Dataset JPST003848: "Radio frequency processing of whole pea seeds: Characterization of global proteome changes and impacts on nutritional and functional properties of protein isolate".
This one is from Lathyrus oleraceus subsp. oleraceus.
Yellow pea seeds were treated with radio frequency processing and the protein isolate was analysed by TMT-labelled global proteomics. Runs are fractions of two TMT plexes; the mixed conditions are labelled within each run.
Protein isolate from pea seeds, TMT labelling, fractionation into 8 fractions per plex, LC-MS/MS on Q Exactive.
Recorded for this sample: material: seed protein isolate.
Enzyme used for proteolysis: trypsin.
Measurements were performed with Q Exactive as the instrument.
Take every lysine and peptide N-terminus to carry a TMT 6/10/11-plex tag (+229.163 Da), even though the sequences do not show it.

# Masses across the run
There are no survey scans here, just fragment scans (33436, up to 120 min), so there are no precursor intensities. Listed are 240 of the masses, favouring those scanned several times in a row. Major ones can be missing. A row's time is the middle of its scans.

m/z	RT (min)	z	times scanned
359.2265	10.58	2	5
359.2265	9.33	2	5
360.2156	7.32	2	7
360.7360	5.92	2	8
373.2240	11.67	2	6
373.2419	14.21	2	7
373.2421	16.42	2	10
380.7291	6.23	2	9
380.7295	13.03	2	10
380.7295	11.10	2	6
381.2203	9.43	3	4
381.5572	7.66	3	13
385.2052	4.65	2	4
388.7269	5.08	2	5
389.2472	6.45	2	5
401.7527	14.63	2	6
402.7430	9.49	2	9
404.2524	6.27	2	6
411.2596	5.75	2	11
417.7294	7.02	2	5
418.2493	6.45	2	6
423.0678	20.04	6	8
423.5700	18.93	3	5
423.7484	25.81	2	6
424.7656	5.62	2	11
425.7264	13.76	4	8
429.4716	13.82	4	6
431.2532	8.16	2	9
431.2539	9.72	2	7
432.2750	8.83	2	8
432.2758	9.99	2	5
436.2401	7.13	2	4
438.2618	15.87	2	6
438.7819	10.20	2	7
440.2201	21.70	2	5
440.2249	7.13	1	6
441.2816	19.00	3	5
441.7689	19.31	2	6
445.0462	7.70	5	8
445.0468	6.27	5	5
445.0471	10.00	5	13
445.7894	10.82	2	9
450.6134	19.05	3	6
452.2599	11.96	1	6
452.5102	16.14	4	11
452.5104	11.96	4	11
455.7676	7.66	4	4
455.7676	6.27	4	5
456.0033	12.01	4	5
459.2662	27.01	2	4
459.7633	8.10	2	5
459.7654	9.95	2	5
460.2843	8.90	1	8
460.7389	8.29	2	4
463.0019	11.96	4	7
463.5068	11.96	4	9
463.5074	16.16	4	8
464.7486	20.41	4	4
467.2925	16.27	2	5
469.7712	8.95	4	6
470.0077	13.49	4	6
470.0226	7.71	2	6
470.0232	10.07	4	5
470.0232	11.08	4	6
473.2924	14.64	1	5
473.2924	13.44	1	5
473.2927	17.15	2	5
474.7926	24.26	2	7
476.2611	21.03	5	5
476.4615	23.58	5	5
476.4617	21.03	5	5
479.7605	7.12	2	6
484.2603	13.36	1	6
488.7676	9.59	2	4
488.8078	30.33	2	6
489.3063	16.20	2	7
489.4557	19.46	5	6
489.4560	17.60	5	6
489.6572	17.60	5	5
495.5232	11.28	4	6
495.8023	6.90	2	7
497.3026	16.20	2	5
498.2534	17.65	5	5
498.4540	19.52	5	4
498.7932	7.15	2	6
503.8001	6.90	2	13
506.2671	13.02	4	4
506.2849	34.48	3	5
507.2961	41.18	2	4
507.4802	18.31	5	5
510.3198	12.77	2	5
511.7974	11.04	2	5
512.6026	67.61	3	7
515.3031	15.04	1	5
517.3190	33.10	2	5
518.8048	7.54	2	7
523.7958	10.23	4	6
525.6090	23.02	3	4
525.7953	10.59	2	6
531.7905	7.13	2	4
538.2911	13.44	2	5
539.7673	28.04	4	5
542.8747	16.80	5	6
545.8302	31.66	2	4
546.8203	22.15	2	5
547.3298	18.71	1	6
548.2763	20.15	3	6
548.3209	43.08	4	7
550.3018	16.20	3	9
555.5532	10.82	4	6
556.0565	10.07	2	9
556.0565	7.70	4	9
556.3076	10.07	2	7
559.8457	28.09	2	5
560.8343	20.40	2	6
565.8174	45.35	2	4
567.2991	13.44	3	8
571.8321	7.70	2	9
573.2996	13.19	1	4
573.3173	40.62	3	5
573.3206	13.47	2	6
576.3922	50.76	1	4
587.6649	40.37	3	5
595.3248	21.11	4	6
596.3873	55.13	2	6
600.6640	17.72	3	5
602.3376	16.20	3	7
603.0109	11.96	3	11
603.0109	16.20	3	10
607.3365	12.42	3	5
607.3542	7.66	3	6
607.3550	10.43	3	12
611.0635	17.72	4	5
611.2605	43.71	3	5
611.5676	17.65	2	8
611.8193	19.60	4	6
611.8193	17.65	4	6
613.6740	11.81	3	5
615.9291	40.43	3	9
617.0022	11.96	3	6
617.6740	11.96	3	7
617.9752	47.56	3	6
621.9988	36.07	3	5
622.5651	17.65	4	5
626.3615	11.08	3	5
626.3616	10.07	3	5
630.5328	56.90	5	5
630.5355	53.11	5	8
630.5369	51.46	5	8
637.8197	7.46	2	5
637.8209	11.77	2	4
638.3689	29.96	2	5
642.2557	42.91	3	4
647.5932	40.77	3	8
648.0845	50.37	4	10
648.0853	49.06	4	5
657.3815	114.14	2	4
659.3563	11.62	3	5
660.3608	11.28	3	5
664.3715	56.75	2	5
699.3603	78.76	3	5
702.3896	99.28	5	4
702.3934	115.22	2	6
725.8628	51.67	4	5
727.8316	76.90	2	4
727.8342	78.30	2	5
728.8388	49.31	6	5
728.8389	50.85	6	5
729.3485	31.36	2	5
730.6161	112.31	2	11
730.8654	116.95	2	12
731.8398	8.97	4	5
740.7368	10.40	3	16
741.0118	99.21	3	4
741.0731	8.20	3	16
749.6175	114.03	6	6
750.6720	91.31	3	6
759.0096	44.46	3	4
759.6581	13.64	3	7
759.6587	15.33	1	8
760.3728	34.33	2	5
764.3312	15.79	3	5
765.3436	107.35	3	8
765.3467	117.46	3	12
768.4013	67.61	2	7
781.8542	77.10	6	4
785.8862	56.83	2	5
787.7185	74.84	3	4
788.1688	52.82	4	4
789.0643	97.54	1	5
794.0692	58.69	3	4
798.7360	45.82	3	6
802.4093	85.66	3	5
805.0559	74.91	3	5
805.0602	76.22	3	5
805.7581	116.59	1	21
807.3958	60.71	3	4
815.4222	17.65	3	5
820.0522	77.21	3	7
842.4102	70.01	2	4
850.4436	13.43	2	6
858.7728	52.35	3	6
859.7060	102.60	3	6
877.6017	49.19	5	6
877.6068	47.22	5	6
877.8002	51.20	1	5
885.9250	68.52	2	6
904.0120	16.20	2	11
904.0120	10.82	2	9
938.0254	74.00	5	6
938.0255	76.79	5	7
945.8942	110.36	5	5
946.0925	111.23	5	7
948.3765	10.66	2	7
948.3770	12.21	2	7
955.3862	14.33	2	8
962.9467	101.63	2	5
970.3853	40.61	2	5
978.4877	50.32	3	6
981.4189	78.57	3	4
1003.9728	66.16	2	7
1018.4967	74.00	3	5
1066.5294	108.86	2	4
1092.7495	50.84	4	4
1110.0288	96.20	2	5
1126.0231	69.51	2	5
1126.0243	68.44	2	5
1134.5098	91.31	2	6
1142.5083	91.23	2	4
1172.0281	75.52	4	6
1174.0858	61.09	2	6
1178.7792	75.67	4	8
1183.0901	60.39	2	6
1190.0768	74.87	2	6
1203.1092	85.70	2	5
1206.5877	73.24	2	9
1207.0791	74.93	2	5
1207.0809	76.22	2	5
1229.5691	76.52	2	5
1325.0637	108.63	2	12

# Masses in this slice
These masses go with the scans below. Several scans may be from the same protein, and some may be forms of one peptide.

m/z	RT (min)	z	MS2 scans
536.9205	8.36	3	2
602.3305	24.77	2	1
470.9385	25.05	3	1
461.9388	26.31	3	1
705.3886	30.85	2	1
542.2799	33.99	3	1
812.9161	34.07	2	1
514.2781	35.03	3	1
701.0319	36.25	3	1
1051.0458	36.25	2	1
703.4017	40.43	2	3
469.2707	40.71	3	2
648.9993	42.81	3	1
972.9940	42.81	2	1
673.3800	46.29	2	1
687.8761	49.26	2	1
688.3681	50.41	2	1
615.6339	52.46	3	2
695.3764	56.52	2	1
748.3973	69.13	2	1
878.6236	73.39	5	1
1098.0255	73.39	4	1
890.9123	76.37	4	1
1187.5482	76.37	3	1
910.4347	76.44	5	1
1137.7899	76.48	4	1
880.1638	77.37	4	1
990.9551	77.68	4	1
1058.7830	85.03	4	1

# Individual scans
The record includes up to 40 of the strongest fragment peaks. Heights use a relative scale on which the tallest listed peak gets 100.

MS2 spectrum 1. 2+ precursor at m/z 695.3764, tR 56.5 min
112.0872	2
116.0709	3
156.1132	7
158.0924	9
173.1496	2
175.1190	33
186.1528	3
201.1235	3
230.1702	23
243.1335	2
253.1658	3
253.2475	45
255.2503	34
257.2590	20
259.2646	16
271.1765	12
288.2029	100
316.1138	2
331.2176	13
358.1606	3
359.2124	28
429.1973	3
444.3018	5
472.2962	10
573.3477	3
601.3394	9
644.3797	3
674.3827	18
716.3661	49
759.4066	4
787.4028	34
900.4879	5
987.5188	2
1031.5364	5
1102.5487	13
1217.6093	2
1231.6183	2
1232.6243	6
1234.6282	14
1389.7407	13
Possible identities:
#1 EIEDAISDLR (confidence 0.99)
Annotated peaks:
* 112.09 = imm R-NH3
* 158.09 = y1-NH3
* 175.12 = y1
* 201.12 = internal IS
* 230.17 = whole tag
* 243.13 = internal IE
* 271.18 = y2-NH3
* 288.20 = y2
* 316.11 = internal EDA
* 331.22 = a1
* 358.16 = internal IED
* 359.21 = b1
* 429.20 = internal IEDA
* 444.30 = a2
* 472.30 = b2
* 573.35 = a3
* 601.34 = b3
* 674.38 = y6
* 716.37 = b4
* 759.41 = a5
* 787.40 = b5
* 900.49 = b6
* 987.52 = b7
* 1031.54 = y9
* 1102.55 = b8
* 1389.74 = precursor

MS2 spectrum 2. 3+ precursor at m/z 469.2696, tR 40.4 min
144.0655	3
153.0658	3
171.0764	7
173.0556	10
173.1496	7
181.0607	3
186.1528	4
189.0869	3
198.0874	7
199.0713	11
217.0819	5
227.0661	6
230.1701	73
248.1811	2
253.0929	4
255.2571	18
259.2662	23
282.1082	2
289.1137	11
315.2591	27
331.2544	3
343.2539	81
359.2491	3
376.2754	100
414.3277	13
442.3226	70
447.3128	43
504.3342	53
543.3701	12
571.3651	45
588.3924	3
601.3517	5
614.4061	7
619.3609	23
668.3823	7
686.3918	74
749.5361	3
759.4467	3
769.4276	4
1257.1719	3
Possible identities:
#1 LVEDTN[+0.9840]GAK (confidence 0.99)
Annotated peaks:
* 173.06 = internal N[+0.9840]G
* 189.09 = internal DT-CO
* 199.07 = internal DT-H2O
* 217.08 = internal DT
* 230.17 = whole tag
* 315.26 = a1
* 343.25 = b1
* 359.25 = y1-NH3
* 376.28 = y1
* 414.33 = a2
* 442.32 = b2
* 447.31 = y2
* 504.33 = y3
* 543.37 = a3
* 571.37 = b3
* 601.35 = y4-H2O
* 619.36 = y4
* 668.38 = b4-H2O
* 686.39 = b4
* 769.43 = b5-H2O

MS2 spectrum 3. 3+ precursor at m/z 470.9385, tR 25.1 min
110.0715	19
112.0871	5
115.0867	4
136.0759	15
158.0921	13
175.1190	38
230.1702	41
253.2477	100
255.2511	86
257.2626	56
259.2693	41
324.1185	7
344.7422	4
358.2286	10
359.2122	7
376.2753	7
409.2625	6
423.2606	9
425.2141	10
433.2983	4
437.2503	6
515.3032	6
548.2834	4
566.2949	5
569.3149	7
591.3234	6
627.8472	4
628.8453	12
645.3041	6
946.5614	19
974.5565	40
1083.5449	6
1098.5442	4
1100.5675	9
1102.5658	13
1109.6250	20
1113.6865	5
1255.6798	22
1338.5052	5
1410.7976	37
Possible identities:
#1 EKEEYVR (confidence 0.98)
Annotated peaks:
* 112.09 = imm R-NH3
* 136.08 = imm Y
* 158.09 = y1-NH3
* 175.12 = y1
* 230.17 = whole tag
* 359.21 = b1
* 423.26 = b3²⁺
* 437.25 = y3
* 548.28 = y4-H2O
* 566.29 = y4
* 569.31 = b5²⁺
* 946.56 = a4
* 974.56 = b4
* 1410.80 = precursor

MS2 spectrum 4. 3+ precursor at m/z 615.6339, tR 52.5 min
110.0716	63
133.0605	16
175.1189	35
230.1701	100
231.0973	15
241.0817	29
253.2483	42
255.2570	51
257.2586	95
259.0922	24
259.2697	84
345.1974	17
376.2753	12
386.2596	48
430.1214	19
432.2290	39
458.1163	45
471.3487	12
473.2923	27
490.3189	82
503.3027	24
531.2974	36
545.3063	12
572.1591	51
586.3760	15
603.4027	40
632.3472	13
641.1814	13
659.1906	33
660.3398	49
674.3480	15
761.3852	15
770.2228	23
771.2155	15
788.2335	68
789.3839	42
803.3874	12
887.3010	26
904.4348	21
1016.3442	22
Possible identities: not identified

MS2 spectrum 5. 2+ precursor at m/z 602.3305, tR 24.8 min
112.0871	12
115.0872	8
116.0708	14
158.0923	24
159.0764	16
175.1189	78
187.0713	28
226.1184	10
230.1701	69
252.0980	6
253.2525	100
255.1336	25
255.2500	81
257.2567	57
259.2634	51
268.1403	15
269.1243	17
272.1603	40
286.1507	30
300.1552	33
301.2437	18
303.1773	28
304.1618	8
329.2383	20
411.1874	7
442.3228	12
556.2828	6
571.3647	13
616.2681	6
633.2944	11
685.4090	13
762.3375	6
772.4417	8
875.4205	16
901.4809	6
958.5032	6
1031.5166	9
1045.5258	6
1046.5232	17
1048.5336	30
Possible identities:
#1 VIENSEGAR (confidence 0.99)
Annotated peaks:
* 112.09 = imm R-NH3
* 158.09 = y1-NH3
* 175.12 = y1
* 230.17 = whole tag
* 286.15 = y3-NH3
* 301.24 = a1
* 303.18 = y3
* 329.24 = b1
* 442.32 = b2
* 571.36 = b3
* 616.27 = y6-NH3
* 633.29 = y6
* 685.41 = b4
* 762.34 = y7
* 772.44 = b5
* 875.42 = y8
* 901.48 = b6
* 958.50 = b7

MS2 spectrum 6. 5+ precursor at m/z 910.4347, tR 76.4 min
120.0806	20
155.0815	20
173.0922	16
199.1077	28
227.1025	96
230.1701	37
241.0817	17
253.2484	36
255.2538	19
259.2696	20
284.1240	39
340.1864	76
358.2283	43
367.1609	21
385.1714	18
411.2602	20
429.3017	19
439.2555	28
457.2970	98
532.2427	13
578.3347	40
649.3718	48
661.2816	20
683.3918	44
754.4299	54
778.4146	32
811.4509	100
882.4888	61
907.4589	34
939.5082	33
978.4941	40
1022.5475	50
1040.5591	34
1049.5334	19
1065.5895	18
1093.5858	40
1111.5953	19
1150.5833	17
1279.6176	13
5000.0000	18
Possible identities:
#1 QVPEAGAGTAATAQEEDDDDVPELVPGETFETAAEEAKDS (confidence 0.90)
Annotated peaks:
* 120.08 = imm F
* 155.08 = internal PG
* 173.09 = internal TA
* 199.11 = internal PE-CO
* 227.10 = internal PE
* 230.17 = whole tag
* 284.12 = internal PGE
* 340.19 = internal PEL
* 358.23 = b1
* 385.17 = internal PGET
* 429.30 = a2
* 439.26 = internal VPEL
* 457.30 = b2
* 532.24 = internal PGETF
* 578.33 = y3
* 649.37 = y4
* 661.28 = internal PGETFE
* 683.39 = b4
* 754.43 = b5
* 778.41 = y5
* 811.45 = b6
* 882.49 = b7
* 907.46 = y6
* 939.51 = b8
* 978.49 = y7
* 1022.55 = b9-H2O
* 1040.56 = b9
* 1049.53 = y8
* 1093.59 = b10-H2O
* 1111.60 = b10
* 1150.58 = y9
* 1279.62 = y10

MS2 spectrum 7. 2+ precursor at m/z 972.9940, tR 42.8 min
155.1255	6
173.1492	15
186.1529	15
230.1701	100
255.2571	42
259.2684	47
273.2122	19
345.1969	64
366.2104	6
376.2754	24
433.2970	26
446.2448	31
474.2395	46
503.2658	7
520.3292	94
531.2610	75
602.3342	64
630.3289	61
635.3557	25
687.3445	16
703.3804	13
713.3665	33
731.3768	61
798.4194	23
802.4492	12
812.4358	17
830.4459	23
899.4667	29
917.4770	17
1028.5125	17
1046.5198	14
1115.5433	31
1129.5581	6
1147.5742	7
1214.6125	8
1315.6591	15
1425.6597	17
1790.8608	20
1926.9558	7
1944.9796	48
Possible identities:
#1 DEGVTVSETYDSGK (confidence 0.99)
Annotated peaks:
* 230.17 = whole tag
* 345.20 = b1
* 376.28 = y1
* 433.30 = y2
* 446.24 = a2
* 474.24 = b2
* 503.27 = a3
* 520.33 = y3
* 531.26 = b3
* 602.33 = a4
* 630.33 = b4
* 635.36 = y4
* 703.38 = a5
* 713.37 = b5-H2O
* 731.38 = b5
* 798.42 = y5
* 802.45 = a6
* 812.44 = b6-H2O
* 830.45 = b6
* 899.47 = y6
* 917.48 = b7
* 1028.51 = y7
* 1046.52 = b8
* 1115.54 = y8
* 1129.56 = b9-H2O
* 1147.57 = b9
* 1214.61 = y9
* 1315.66 = y10
* 1425.66 = b11
* 1944.98 = precursor

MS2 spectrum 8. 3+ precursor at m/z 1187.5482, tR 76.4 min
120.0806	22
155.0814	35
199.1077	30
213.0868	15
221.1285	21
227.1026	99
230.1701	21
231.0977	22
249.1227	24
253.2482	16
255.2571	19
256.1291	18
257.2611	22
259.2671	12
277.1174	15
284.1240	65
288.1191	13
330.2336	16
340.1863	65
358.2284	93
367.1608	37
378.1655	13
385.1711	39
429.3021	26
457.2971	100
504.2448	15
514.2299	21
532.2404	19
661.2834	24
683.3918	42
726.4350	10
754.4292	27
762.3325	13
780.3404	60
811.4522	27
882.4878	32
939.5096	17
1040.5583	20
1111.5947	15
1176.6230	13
Possible identities:
#1 QVPEAGAGTATAQEENDDDDVPELVPGETFET (confidence 0.90)
Annotated peaks:
* 120.08 = imm F
* 155.08 = internal PG
* 199.11 = internal PE-CO
* 221.13 = internal TF-CO
* 227.10 = internal PE
* 230.17 = whole tag
* 231.10 = y2-H2O
* 249.12 = internal TF
* 277.12 = internal FE
* 284.12 = internal PGE
* 288.12 = internal GET
* 330.23 = a1
* 340.19 = internal PEL
* 358.23 = b1
* 378.17 = y3-H2O
* 385.17 = internal PGET
* 429.30 = a2
* 457.30 = b2
* 532.24 = internal PGETF
* 661.28 = internal PGETFE
* 683.39 = b4
* 726.44 = a5
* 754.43 = b5
* 762.33 = y7-H2O
* 780.34 = y7
* 811.45 = b6
* 882.49 = b7
* 939.51 = b8
* 1040.56 = b9
* 1111.59 = b10

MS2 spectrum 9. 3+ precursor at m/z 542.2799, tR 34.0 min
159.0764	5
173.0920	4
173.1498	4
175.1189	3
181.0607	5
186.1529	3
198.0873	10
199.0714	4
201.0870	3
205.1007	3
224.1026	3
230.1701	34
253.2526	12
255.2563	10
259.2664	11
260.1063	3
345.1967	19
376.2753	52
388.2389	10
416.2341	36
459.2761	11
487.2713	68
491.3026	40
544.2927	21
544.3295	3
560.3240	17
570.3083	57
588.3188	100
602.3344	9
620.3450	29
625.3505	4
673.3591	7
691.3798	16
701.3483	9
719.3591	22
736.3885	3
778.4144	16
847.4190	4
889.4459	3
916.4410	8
Possible identities:
#1 DAATMQSAEDK (confidence 0.99)
Annotated peaks:
* 159.08 = internal SA
* 173.09 = internal AT
* 201.09 = internal AE
* 230.17 = whole tag
* 260.11 = internal MQ
* 345.20 = b1
* 376.28 = y1
* 388.24 = a2
* 416.23 = b2
* 459.28 = a3
* 487.27 = b3
* 491.30 = y2
* 560.32 = a4
* 570.31 = b4-H2O
* 588.32 = b4
* 602.33 = y3-H2O
* 620.35 = y3
* 691.38 = y4
* 701.35 = b5-H2O
* 719.36 = b5
* 778.41 = y5
* 847.42 = b6
* 889.45 = y6-NH3
* 916.44 = b7-H2O

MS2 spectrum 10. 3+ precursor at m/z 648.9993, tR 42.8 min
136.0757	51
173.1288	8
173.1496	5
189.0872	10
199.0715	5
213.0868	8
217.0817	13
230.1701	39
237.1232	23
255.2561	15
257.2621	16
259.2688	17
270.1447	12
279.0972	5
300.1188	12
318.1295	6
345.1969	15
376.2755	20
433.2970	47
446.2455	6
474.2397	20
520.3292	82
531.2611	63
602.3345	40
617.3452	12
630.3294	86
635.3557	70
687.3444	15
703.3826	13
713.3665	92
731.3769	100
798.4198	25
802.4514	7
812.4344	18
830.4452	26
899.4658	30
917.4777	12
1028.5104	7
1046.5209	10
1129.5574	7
Same neutral mass as scan 7, at another charge and at about the same time. Shared peaks include that scan's b8, y1, y2, y3, y4, y5, y6 and y7.
Possible identities:
#1 DEGVTVSETYDSGK (confidence 0.99)
Annotated peaks:
* 136.08 = imm Y
* 189.09 = internal SE-CO
* 199.07 = internal SE-H2O
* 217.08 = internal SE
* 230.17 = whole tag
* 279.10 = internal YD
* 300.12 = internal SET-H2O
* 318.13 = internal SET
* 345.20 = b1
* 376.28 = y1
* 433.30 = y2
* 446.25 = a2
* 474.24 = b2
* 520.33 = y3
* 531.26 = b3
* 602.33 = a4
* 617.35 = y4-H2O
* 630.33 = b4
* 635.36 = y4
* 703.38 = a5
* 713.37 = b5-H2O
* 731.38 = b5
* 798.42 = y5
* 802.45 = a6
* 812.43 = b6-H2O
* 830.45 = b6
* 899.47 = y6
* 917.48 = b7
* 1028.51 = y7
* 1046.52 = b8
* 1129.56 = b9-H2O

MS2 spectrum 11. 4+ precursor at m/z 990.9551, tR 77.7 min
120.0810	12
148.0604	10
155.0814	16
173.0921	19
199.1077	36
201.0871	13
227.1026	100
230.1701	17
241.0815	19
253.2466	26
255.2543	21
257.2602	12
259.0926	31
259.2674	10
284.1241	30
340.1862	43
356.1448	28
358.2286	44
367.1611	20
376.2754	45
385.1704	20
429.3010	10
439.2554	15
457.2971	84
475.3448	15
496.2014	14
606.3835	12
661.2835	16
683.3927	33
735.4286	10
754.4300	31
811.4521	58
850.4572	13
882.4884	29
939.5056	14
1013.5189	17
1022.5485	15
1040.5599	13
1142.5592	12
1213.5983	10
Against scan 8, this peptide measures about 400.17 Da heavier. Recurring here: that scan's b1, b2, b4, b5, b6, b7, b8 and b9.
Possible identities:
#1 QVPEAGAGTATAQEENDDDDVPELVPGETFETAAEE (confidence 0.90)
Annotated peaks:
* 120.08 = imm F
* 148.06 = y1
* 230.17 = whole tag
* 259.09 = y2-H2O
* 284.12 = internal PGE
* 340.19 = internal PEL
* 358.23 = b1
* 385.17 = internal PGET
* 429.30 = a2
* 439.26 = internal VPEL
* 457.30 = b2
* 661.28 = internal PGETFE
* 683.39 = b4
* 754.43 = b5
* 811.45 = b6
* 882.49 = b7
* 939.51 = b8
* 1022.55 = b9-H2O
* 1040.56 = b9

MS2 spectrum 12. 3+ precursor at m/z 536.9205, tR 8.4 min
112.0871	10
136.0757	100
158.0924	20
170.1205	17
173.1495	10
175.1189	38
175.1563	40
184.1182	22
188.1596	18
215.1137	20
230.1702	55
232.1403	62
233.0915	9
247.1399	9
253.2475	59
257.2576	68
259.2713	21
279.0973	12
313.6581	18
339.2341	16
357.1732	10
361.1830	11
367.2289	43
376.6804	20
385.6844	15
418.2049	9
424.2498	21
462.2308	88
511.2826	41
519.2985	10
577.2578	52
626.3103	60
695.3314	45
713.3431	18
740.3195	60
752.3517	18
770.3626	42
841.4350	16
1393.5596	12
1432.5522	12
Possible identities:
#1 HGSDSGVYDTEGR (confidence 0.99)
Annotated peaks:
* 112.09 = imm R-NH3
* 136.08 = imm Y
* 158.09 = y1-NH3
* 175.12 = y1
* 184.12 = b1²⁺
* 215.11 = y2-NH3
* 230.17 = whole tag
* 232.14 = y2
* 247.14 = b3-H2O²⁺
* 279.10 = internal YD
* 313.66 = b4²⁺
* 339.23 = a1
* 357.17 = b5²⁺
* 361.18 = y3
* 367.23 = b1
* 376.68 = b6-H2O²⁺
* 385.68 = b6²⁺
* 424.25 = b2
* 462.23 = y4
* 511.28 = b3
* 577.26 = y5
* 626.31 = b4
* 695.33 = b5-H2O
* 713.34 = b5
* 740.32 = y6
* 752.35 = b6-H2O
* 770.36 = b6

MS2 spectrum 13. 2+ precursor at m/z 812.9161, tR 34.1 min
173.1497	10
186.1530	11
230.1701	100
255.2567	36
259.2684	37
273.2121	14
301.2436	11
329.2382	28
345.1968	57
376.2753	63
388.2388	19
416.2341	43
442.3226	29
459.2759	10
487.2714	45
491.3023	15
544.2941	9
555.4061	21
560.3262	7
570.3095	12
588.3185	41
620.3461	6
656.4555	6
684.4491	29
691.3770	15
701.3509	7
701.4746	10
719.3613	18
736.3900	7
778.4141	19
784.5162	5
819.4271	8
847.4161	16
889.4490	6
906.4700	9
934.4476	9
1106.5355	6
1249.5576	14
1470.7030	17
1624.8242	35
The same neutral mass as scan 9, at another charge and at about the same time. The peaks in common include that scan's b4, b5, b6, y1, y2, y3, y4 and y5.
Possible identities:
#1 DAATMQSAEDK (confidence 0.99)
Annotated peaks:
* 230.17 = whole tag
* 345.20 = b1
* 376.28 = y1
* 388.24 = a2
* 416.23 = b2
* 459.28 = a3
* 487.27 = b3
* 491.30 = y2
* 560.33 = a4
* 570.31 = b4-H2O
* 588.32 = b4
* 620.35 = y3
* 691.38 = y4
* 701.35 = b5-H2O
* 719.36 = b5
* 778.41 = y5
* 819.43 = a6
* 847.42 = b6
* 889.45 = y6-NH3
* 906.47 = y6
* 934.45 = b7
* 1249.56 = b10
* 1624.82 = precursor

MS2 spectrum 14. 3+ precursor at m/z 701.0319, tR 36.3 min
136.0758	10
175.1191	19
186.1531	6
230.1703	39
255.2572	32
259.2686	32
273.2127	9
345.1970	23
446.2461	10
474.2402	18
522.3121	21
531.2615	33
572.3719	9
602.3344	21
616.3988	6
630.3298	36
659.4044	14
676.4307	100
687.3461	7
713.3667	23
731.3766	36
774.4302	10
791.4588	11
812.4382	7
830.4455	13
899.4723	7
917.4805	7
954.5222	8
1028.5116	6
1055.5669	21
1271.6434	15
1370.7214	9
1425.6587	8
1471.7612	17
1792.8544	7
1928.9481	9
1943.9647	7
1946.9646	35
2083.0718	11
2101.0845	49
Against scan 10, the neutral mass is about 156.10 Da heavier. Shared peaks include that scan's b1, b2, b3, b4, b5, b6 and b7. Shifted by that mass: that scan's y3 to 676.43 (y4 here), y4 to 791.46 (y5 here), y5 to 954.52 (y6 here), y6 to 1055.57 (y7 here).
Possible identities:
#1 DEGVTVSETYDSGKR (confidence 0.99)
Annotated peaks:
* 136.08 = imm Y
* 175.12 = y1
* 230.17 = whole tag
* 345.20 = b1
* 446.25 = a2
* 474.24 = b2
* 531.26 = b3
* 572.37 = y3-NH3
* 602.33 = a4
* 630.33 = b4
* 659.40 = y4-NH3
* 676.43 = y4
* 713.37 = b5-H2O
* 731.38 = b5
* 774.43 = y5-NH3
* 791.46 = y5
* 812.44 = b6-H2O
* 830.45 = b6
* 899.47 = b7-H2O
* 917.48 = b7
* 954.52 = y6
* 1028.51 = b8-H2O
* 1055.57 = y7
* 1271.64 = y9
* 1370.72 = y10
* 1425.66 = b11
* 1471.76 = y11
* 2101.08 = precursor

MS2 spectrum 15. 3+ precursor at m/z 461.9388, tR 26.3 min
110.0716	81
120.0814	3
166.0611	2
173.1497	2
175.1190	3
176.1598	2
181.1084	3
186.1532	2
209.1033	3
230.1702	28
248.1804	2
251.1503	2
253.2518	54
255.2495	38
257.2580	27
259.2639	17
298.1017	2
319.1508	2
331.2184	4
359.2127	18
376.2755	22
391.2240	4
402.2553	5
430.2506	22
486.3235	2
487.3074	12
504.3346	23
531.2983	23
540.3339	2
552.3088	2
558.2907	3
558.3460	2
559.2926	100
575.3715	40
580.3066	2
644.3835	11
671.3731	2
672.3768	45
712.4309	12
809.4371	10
Possible identities:
#1 EAELHAQK (confidence 0.99)
Annotated peaks:
* 110.07 = imm H
* 181.11 = internal HA-CO
* 209.10 = internal HA
* 230.17 = whole tag
* 251.15 = internal LH
* 331.22 = a1
* 359.21 = b1
* 376.28 = y1
* 402.26 = a2
* 430.25 = b2
* 486.32 = y2-H2O
* 487.31 = y2-NH3
* 504.33 = y2
* 531.30 = a3
* 558.35 = y3-NH3
* 559.29 = b3
* 575.37 = y3
* 644.38 = a4
* 672.38 = b4
* 712.43 = y4
* 809.44 = b5

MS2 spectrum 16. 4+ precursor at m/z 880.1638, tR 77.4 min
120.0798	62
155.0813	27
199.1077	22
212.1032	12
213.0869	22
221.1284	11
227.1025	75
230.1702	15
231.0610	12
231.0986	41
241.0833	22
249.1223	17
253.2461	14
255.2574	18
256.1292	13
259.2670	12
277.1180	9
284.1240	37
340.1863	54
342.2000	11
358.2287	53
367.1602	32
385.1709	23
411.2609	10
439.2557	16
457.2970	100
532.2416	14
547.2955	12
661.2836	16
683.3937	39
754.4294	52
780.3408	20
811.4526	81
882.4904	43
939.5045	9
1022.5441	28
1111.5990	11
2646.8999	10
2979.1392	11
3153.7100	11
Relative to scan 6, this peptide measures about 1030.51 Da lighter. Shared peaks include that scan's b1, b2, b4, b5, b6, b7, b8 and b10.
Possible identities:
#1 QVPEAGAGTAATAQEEDDDDVPELVPGETFET (confidence 0.90)
Annotated peaks:
* 120.08 = imm F
* 155.08 = internal PG
* 199.11 = internal PE-CO
* 221.13 = internal TF-CO
* 227.10 = internal PE
* 230.17 = whole tag
* 231.06 = internal DD
* 231.10 = y2-H2O
* 249.12 = internal TF
* 277.12 = internal FE
* 284.12 = internal PGE
* 340.19 = internal PEL
* 342.20 = internal ELV
* 358.23 = b1
* 385.17 = internal PGET
* 439.26 = internal VPEL
* 457.30 = b2
* 532.24 = internal PGETF
* 661.28 = internal PGETFE
* 683.39 = b4
* 754.43 = b5
* 780.34 = y7
* 811.45 = b6
* 882.49 = b7
* 939.50 = b8
* 1022.54 = b9-H2O
* 1111.60 = b10

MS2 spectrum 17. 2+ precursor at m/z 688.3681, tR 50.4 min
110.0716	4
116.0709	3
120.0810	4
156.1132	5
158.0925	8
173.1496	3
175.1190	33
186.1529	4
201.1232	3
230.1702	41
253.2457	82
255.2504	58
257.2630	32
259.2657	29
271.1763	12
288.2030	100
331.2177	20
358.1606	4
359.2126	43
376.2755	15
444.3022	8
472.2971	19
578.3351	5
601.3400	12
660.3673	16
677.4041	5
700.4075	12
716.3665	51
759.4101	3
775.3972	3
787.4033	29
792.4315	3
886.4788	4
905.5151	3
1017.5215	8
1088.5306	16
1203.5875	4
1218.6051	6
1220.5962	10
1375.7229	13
Possible identities:
#1 EIEDAVSDLR (confidence 0.99)
Annotated peaks:
* 158.09 = y1-NH3
* 175.12 = y1
* 230.17 = whole tag
* 271.18 = y2-NH3
* 288.20 = y2
* 331.22 = a1
* 358.16 = internal IED
* 359.21 = b1
* 444.30 = a2
* 472.30 = b2
* 601.34 = b3
* 660.37 = y6
* 716.37 = b4
* 759.41 = a5
* 775.40 = y7
* 787.40 = b5
* 886.48 = b6
* 1017.52 = y9
* 1088.53 = b8
* 1375.72 = precursor

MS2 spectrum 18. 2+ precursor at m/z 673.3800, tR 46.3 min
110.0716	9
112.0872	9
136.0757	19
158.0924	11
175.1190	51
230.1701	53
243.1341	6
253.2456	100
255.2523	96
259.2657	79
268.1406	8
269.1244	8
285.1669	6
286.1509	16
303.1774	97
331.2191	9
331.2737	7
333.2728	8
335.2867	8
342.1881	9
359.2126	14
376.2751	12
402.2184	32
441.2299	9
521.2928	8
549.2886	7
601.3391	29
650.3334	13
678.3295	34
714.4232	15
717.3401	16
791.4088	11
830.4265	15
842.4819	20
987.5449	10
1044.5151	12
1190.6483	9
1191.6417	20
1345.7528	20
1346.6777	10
Possible identities:
#1 EIELQVTER (confidence 0.99)
Annotated peaks:
* 112.09 = imm R-NH3
* 158.09 = y1-NH3
* 175.12 = y1
* 230.17 = whole tag
* 286.15 = y2-H2O
* 331.22 = a1
* 359.21 = b1
* 601.34 = b3
* 714.42 = b4
* 842.48 = b5
* 987.54 = y8
* 1345.75 = precursor

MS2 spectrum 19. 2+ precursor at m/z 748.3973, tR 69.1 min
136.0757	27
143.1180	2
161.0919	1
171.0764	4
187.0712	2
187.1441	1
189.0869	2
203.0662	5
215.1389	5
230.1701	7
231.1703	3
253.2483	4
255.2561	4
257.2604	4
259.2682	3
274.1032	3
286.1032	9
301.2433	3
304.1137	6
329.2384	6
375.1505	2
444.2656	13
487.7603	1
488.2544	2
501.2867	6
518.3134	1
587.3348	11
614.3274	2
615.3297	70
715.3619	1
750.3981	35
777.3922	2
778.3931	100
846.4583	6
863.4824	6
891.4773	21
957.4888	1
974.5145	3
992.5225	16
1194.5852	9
Possible identities:
#1 VDGNYITSDAVI (confidence 0.99)
Annotated peaks:
* 136.08 = imm Y
* 161.09 = internal TS-CO
* 171.08 = internal TS-H2O
* 187.07 = internal DA
* 187.14 = internal IT-CO
* 189.09 = internal TS
* 203.07 = internal SD
* 215.14 = internal IT
* 230.17 = whole tag
* 231.17 = y2
* 274.10 = internal SDA
* 286.10 = internal TSD-H2O
* 301.24 = a1
* 304.11 = internal TSD
* 329.24 = b1
* 375.15 = internal TSDA
* 444.27 = b2
* 501.29 = b3
* 587.33 = a4
* 615.33 = b4
* 750.40 = a5
* 778.39 = b5
* 863.48 = a6
* 891.48 = b6
* 974.51 = b7-H2O
* 992.52 = b7
* 1194.59 = b9

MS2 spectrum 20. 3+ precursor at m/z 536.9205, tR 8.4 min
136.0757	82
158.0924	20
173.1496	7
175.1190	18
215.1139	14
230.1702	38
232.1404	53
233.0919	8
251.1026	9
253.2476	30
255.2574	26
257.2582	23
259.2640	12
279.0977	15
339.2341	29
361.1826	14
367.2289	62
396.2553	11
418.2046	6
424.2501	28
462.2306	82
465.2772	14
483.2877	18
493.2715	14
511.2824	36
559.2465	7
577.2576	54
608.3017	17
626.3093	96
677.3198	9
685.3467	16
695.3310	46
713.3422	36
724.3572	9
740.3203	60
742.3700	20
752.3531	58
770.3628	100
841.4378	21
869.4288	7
The same precursor as scan 12 and at about the same time. The peaks in common include scan 12's b5, b6, y1, y2, y3, y4, y5 and y6.
Possible identities:
#1 HGSDSGVYDTEGR (confidence 0.99)
Annotated peaks:
* 136.08 = imm Y
* 158.09 = y1-NH3
* 175.12 = y1
* 215.11 = y2-NH3
* 230.17 = whole tag
* 232.14 = y2
* 251.10 = internal YD-CO
* 279.10 = internal YD
* 339.23 = a1
* 361.18 = y3
* 367.23 = b1
* 396.26 = a2
* 424.25 = b2
* 462.23 = y4
* 483.29 = a3
* 493.27 = b3-H2O
* 511.28 = b3
* 559.25 = y5-H2O
* 577.26 = y5
* 608.30 = b4-H2O
* 626.31 = b4
* 685.35 = a5
* 695.33 = b5-H2O
* 713.34 = b5
* 740.32 = y6
* 742.37 = a6
* 752.35 = b6-H2O
* 770.36 = b6
* 841.44 = a7
* 869.43 = b7

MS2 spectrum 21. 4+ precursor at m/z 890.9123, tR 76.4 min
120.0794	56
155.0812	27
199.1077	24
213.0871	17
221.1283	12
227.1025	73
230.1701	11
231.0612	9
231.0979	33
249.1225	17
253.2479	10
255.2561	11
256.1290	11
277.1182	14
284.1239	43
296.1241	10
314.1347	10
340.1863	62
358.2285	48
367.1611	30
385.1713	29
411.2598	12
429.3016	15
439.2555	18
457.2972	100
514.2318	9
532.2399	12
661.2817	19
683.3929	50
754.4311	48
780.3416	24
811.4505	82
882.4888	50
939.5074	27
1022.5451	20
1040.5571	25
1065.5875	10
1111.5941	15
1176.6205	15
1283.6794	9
The same neutral mass as scan 8, in a different charge state and at about the same time. The peaks in common include scan 8's b4, b5, b6, b7, b8, b9, b10 and y7.
Possible identities:
#1 QVPEAGAGTATAQEENDDDDVPELVPGETFET (confidence 0.90)
Annotated peaks:
* 120.08 = imm F
* 155.08 = internal PG
* 199.11 = internal PE-CO
* 221.13 = internal TF-CO
* 227.10 = internal PE
* 230.17 = whole tag
* 231.06 = internal DD
* 231.10 = y2-H2O
* 249.12 = internal TF
* 277.12 = internal FE
* 284.12 = internal PGE
* 340.19 = internal PEL
* 358.23 = b1
* 385.17 = internal PGET
* 429.30 = a2
* 439.26 = internal VPEL
* 457.30 = b2
* 532.24 = internal PGETF
* 661.28 = internal PGETFE
* 683.39 = b4
* 754.43 = b5
* 780.34 = y7
* 811.45 = b6
* 882.49 = b7
* 939.51 = b8
* 1022.55 = b9-H2O
* 1040.56 = b9
* 1111.59 = b10
* 1283.68 = b12

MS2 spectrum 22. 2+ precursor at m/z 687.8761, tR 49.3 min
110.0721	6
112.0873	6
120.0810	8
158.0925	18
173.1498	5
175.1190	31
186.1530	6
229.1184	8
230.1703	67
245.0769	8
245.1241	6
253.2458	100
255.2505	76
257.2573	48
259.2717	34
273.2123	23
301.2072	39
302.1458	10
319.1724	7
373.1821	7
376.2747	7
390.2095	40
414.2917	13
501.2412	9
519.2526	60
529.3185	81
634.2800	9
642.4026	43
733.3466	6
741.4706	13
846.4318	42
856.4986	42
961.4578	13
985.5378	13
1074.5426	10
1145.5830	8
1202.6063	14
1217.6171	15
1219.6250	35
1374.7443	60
Possible identities:
#1 AIDLVDEAGSR (confidence 0.99)
Annotated peaks:
* 112.09 = imm R-NH3
* 158.09 = y1-NH3
* 175.12 = y1
* 229.12 = internal ID
* 230.17 = whole tag
* 245.08 = internal DE
* 245.12 = y2-NH3
* 273.21 = a1
* 301.21 = b1
* 302.15 = y3-NH3
* 319.17 = y3
* 373.18 = y4-NH3
* 390.21 = y4
* 414.29 = b2
* 501.24 = y5-H2O
* 519.25 = y5
* 529.32 = b3
* 634.28 = y6
* 642.40 = b4
* 733.35 = y7
* 741.47 = b5
* 846.43 = y8
* 856.50 = b6
* 961.46 = y9
* 985.54 = b7
* 1074.54 = y10
* 1374.74 = precursor

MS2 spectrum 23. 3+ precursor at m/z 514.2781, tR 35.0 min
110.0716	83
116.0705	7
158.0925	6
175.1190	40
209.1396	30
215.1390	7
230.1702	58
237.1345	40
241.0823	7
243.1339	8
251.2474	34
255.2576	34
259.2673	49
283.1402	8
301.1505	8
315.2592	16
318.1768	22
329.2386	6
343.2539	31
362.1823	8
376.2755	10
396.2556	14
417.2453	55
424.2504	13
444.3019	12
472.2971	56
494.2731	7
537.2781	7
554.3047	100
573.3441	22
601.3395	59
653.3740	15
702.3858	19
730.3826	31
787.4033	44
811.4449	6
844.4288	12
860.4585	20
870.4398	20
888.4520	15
Possible identities: no confident match

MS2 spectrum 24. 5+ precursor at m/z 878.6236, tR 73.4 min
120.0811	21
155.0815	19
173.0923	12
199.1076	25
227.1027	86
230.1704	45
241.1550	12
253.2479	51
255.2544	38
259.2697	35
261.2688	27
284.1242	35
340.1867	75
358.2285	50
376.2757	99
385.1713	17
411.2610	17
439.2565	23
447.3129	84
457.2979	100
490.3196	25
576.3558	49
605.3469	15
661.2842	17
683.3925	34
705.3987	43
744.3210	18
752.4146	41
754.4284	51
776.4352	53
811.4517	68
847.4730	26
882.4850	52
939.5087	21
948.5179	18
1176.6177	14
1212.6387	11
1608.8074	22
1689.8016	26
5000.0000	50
Compared with scan 11, the neutral mass is about 428.29 Da heavier. Shared peaks include that scan's b1, b2, b4, b5, b6, b7 and b8. Shifted by that mass: scan 11's y1 to 576.36 (y3 here).
Possible identities:
#1 QVPEAGAGTATAQEENDDDDVPELVPGETFETAAEEAK (confidence 0.90)
Annotated peaks:
* 120.08 = imm F
* 155.08 = internal PG
* 173.09 = internal TA
* 199.11 = internal PE-CO
* 227.10 = internal PE
* 230.17 = whole tag
* 284.12 = internal PGE
* 340.19 = internal PEL
* 358.23 = b1
* 376.28 = y1
* 385.17 = internal PGET
* 439.26 = internal VPEL
* 447.31 = y2
* 457.30 = b2
* 576.36 = y3
* 661.28 = internal PGETFE
* 683.39 = b4
* 705.40 = y4
* 754.43 = b5
* 776.44 = y5
* 811.45 = b6
* 847.47 = y6
* 882.49 = b7
* 939.51 = b8
* 948.52 = y7
* 1212.64 = b11
* 1608.81 = y13

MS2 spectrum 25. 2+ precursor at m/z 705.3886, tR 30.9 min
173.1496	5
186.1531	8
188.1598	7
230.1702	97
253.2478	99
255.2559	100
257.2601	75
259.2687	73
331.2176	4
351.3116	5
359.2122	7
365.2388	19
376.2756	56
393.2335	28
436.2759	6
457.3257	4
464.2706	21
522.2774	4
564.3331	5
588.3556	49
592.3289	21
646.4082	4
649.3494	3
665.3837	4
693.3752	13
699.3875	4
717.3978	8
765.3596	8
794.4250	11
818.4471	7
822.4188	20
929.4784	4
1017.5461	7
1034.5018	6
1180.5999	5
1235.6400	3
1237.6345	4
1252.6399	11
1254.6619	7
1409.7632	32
Possible identities:
#1 YAQTEPDK (confidence 0.99)
Annotated peaks:
* 230.17 = whole tag
* 365.24 = a1
* 376.28 = y1
* 393.23 = b1
* 436.28 = a2
* 464.27 = b2
* 564.33 = a3
* 588.36 = y3
* 592.33 = b3
* 665.38 = a4
* 693.38 = b4
* 699.39 = y4-H2O
* 717.40 = y4
* 794.43 = a5
* 818.45 = y5
* 822.42 = b5
* 929.48 = y6-NH3
* 1017.55 = y7
* 1034.50 = b7
* 1409.76 = precursor

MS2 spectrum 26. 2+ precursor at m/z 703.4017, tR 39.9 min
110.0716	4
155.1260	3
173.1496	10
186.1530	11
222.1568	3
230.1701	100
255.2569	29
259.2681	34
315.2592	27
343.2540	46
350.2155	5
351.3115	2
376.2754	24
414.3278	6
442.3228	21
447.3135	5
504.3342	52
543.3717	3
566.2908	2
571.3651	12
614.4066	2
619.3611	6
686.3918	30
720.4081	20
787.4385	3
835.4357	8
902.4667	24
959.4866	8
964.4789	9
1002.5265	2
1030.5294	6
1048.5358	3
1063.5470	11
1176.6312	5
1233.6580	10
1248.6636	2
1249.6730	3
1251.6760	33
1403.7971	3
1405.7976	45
The same neutral mass as scan 2, at another charge. Shared peaks include scan 2's b1, b2, b3, b4, y1, y2, y3 and y4.
Possible identities:
#1 LVEDTN[+0.9840]GAK (confidence 0.99)
Annotated peaks:
* 230.17 = whole tag
* 315.26 = a1
* 343.25 = b1
* 376.28 = y1
* 414.33 = a2
* 442.32 = b2
* 447.31 = y2
* 504.33 = y3
* 543.37 = a3
* 571.37 = b3
* 619.36 = y4
* 686.39 = b4
* 720.41 = y5
* 787.44 = b5
* 835.44 = y6
* 902.47 = b6
* 959.49 = b7
* 964.48 = y7
* 1002.53 = a8
* 1030.53 = b8
* 1063.55 = y8
* 1405.80 = precursor

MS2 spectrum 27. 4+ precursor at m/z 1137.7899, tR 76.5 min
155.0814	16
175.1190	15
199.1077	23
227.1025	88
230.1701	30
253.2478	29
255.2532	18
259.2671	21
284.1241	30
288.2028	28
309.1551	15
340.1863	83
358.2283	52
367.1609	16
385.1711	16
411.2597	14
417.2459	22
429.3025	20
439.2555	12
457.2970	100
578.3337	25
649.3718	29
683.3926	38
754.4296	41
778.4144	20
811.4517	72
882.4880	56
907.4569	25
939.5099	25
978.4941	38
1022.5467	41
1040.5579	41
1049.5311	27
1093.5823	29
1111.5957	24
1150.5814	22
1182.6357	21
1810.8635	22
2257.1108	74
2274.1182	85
The same neutral mass as scan 6, in a different charge state and at about the same time. Recurring here: that scan's b10, y3, y4, y5, y6, y7, y8 and y9.
Possible identities:
#1 QVPEAGAGTAATAQEEDDDDVPELVPGETFETAAEEAKDS (confidence 0.90)
Annotated peaks:
* 155.08 = internal PG
* 199.11 = internal PE-CO
* 227.10 = internal PE
* 230.17 = whole tag
* 284.12 = internal PGE
* 340.19 = internal PEL
* 358.23 = b1
* 385.17 = internal PGET
* 429.30 = a2
* 439.26 = internal VPEL
* 457.30 = b2
* 578.33 = y3
* 649.37 = y4
* 683.39 = b4
* 754.43 = b5
* 778.41 = y5
* 811.45 = b6
* 882.49 = b7
* 907.46 = y6
* 939.51 = b8
* 978.49 = y7
* 1022.55 = b9-H2O
* 1040.56 = b9
* 1049.53 = y8
* 1093.58 = b10-H2O
* 1111.60 = b10
* 1150.58 = y9
* 1182.64 = b11
* 1810.86 = y15

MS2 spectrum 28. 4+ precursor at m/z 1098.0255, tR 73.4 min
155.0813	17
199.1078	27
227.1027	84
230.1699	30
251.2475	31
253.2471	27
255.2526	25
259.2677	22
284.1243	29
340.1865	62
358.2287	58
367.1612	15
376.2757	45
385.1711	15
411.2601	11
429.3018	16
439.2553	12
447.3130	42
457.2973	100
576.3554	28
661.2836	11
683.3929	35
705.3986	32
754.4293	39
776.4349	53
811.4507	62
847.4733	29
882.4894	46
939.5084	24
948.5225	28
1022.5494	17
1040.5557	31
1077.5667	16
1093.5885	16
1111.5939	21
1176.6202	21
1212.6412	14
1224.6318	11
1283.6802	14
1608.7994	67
Same neutral mass as scan 24, at another charge and at about the same time. Recurring here: scan 24's y1, y2, y3, y4, y5, y6, y7 and y13.
Possible identities:
#1 QVPEAGAGTATAQEENDDDDVPELVPGETFETAAEEAK (confidence 0.99)
Annotated peaks:
* 155.08 = internal PG
* 199.11 = internal PE-CO
* 227.10 = internal PE
* 230.17 = whole tag
* 284.12 = internal PGE
* 340.19 = internal PEL
* 358.23 = b1
* 376.28 = y1
* 385.17 = internal PGET
* 429.30 = a2
* 439.26 = internal VPEL
* 447.31 = y2
* 457.30 = b2
* 576.36 = y3
* 661.28 = internal PGETFE
* 683.39 = b4
* 705.40 = y4
* 754.43 = b5
* 776.43 = y5
* 811.45 = b6
* 847.47 = y6
* 882.49 = b7
* 939.51 = b8
* 948.52 = y7
* 1022.55 = b9-H2O
* 1040.56 = b9
* 1077.57 = y8
* 1093.59 = b10-H2O
* 1111.59 = b10
* 1212.64 = b11
* 1224.63 = y9
* 1283.68 = b12
* 1608.80 = y13

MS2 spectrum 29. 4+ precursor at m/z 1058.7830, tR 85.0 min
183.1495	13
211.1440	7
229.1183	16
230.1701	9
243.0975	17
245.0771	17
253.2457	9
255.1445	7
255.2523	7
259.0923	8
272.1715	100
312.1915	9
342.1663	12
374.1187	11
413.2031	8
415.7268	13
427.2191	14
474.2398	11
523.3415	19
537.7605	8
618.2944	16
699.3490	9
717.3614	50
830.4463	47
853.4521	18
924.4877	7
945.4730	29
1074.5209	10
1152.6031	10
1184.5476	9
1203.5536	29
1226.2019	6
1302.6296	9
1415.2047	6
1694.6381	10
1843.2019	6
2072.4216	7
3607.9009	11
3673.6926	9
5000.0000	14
Possible identities:
#1 EDGSVIDEEVVVPITDLSENDIVTIHDSAPALQDDPR (confidence 0.90)
Annotated peaks:
* 183.15 = internal PI-CO
* 211.14 = internal PI
* 229.12 = internal ID
* 230.17 = whole tag
* 245.08 = internal DE
* 255.14 = y2-NH3
* 259.09 = internal EE
* 272.17 = y2
* 312.19 = internal PIT
* 374.12 = internal DEE
* 427.22 = internal PITD
* 474.24 = b2
* 618.29 = b4
* 699.35 = b5-H2O
* 717.36 = b5
* 830.45 = b6
* 945.47 = b7
* 1074.52 = b8
* 1184.55 = y11
* 1203.55 = b9
* 1302.63 = b10

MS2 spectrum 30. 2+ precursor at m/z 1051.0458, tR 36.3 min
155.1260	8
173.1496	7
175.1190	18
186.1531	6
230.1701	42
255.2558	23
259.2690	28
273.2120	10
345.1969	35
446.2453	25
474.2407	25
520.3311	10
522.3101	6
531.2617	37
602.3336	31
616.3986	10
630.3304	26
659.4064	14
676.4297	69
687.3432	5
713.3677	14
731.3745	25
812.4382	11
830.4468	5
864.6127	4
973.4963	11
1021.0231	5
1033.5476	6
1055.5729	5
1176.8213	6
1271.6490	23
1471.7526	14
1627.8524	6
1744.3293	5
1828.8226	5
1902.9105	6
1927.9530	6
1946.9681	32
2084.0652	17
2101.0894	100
The same neutral mass as scan 14, in a different charge state and at about the same time. Shared peaks include that scan's b4, b5, b6, y1, y4, y7, y9 and y11.
Possible identities:
#1 DEGVTVSETYDSGKR (confidence 0.99)
Annotated peaks:
* 175.12 = y1
* 230.17 = whole tag
* 345.20 = b1
* 446.25 = a2
* 474.24 = b2
* 531.26 = b3
* 602.33 = a4
* 630.33 = b4
* 659.41 = y4-NH3
* 676.43 = y4
* 713.37 = b5-H2O
* 731.37 = b5
* 812.44 = b6-H2O
* 830.45 = b6
* 1055.57 = y7
* 1271.65 = y9
* 1471.75 = y11
* 1627.85 = y13
* 2101.09 = precursor

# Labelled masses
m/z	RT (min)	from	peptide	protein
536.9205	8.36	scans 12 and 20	HGSDSGVYDTEGR	Peroxygenase (A0A9D4W9R0)
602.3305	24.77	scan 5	VIENSEGAR	HSP1
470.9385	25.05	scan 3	EKEEYVR	Chaperone protein ClpC, chloroplastic (P35100)
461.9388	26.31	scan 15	EAELHAQK	a variant or close relative of HSP1
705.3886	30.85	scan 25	YAQTEPDK	Peroxygenase (A0A9D4W9R0)
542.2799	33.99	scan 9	DAATMQSAEDK	SMP domain-containing protein (A0A9D4X228)
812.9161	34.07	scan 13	DAATMQSAEDK	SMP domain-containing protein (A0A9D4X228)
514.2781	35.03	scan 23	no label	-
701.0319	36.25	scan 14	DEGVTVSETYDSGKR	SMP domain-containing protein (A0A9D4X228)
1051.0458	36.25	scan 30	DEGVTVSETYDSGKR	SMP domain-containing protein (A0A9D4X228)
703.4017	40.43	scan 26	LVEDTN[+0.9840]GAK	SMP domain-containing protein (A0A9D4X228)
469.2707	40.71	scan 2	LVEDTN[+0.9840]GAK	SMP domain-containing protein (A0A9D4X228)
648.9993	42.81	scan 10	DEGVTVSETYDSGK	SMP domain-containing protein (A0A9D4X228)
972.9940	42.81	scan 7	DEGVTVSETYDSGK	SMP domain-containing protein (A0A9D4X228)
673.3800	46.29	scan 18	EIELQVTER	Chaperone protein ClpC, chloroplastic (P35100)
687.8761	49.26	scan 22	AIDLVDEAGSR	Chaperone protein ClpC, chloroplastic (P35100)
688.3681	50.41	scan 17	EIEDAVSDLR	HSP1
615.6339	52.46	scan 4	no label	-
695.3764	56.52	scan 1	EIEDAISDLR	a variant or close relative of HSP1
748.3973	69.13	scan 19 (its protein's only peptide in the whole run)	VDGNYITSDAVI	Short-chain alcohol dehydrogenase (A0A9D5GWD5) (rests on one peptide)
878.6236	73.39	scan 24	QVPEAGAGTATAQEENDDDDVPELVPGETFETAAEEAK	Nascent polypeptide-associated complex subunit beta (A0A9D4ZXR2)
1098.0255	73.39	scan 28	QVPEAGAGTATAQEENDDDDVPELVPGETFETAAEEAK	Nascent polypeptide-associated complex subunit beta (A0A9D4ZXR2)
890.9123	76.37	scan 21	QVPEAGAGTATAQEENDDDDVPELVPGETFET	Nascent polypeptide-associated complex subunit beta (A0A9D4ZXR2)
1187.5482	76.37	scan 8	QVPEAGAGTATAQEENDDDDVPELVPGETFET	Nascent polypeptide-associated complex subunit beta (A0A9D4ZXR2)
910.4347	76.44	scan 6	QVPEAGAGTAATAQEEDDDDVPELVPGETFETAAEEAKDS	a variant or close relative of Nascent polypeptide-associated complex subunit beta (A0A9D4ZXR2)
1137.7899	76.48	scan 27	QVPEAGAGTAATAQEEDDDDVPELVPGETFETAAEEAKDS	a variant or close relative of Nascent polypeptide-associated complex subunit beta (A0A9D4ZXR2)
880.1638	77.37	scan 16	QVPEAGAGTAATAQEEDDDDVPELVPGETFET	a variant or close relative of Nascent polypeptide-associated complex subunit beta (A0A9D4ZXR2)
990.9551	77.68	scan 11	QVPEAGAGTATAQEENDDDDVPELVPGETFETAAEE	Nascent polypeptide-associated complex subunit beta (A0A9D4ZXR2)
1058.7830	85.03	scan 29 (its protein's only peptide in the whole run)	EDGSVIDEEVVVPITDLSENDIVTIHDSAPALQDDPR	Uncharacterized protein (A0A9D4XD79) (rests on one peptide)

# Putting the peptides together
- Scans 1, 5, 15 and 17: 4 peptides of Heat shock 70 kDa protein, mitochondrial (HSP1, P37900) or of its close relatives.
- Scans 2, 7, 9, 10, 13, 14, 26 and 30: 4 peptides of SMP domain-containing protein (KIW84_056655, A0A9D4X228). These scans cover residues 35-45, 83-97 and 111-119 of its 125 residues.
- Scans 3, 18 and 22: 3 peptides of Chaperone protein ClpC, chloroplastic (P35100). These scans cover residues 483-493, 518-524 and 839-847 of its 922 residues.
- Scans 6, 8, 11, 16, 21, 24, 27 and 28: 5 peptides of Nascent polypeptide-associated complex subunit beta (KIW84_074232, A0A9D4ZXR2) or of its close relatives.
- Scans 12, 20 and 25: 2 peptides of Peroxygenase (KIW84_063752, A0A9D4W9R0). These scans cover residues 135-147 and 160-167 of its 241 residues.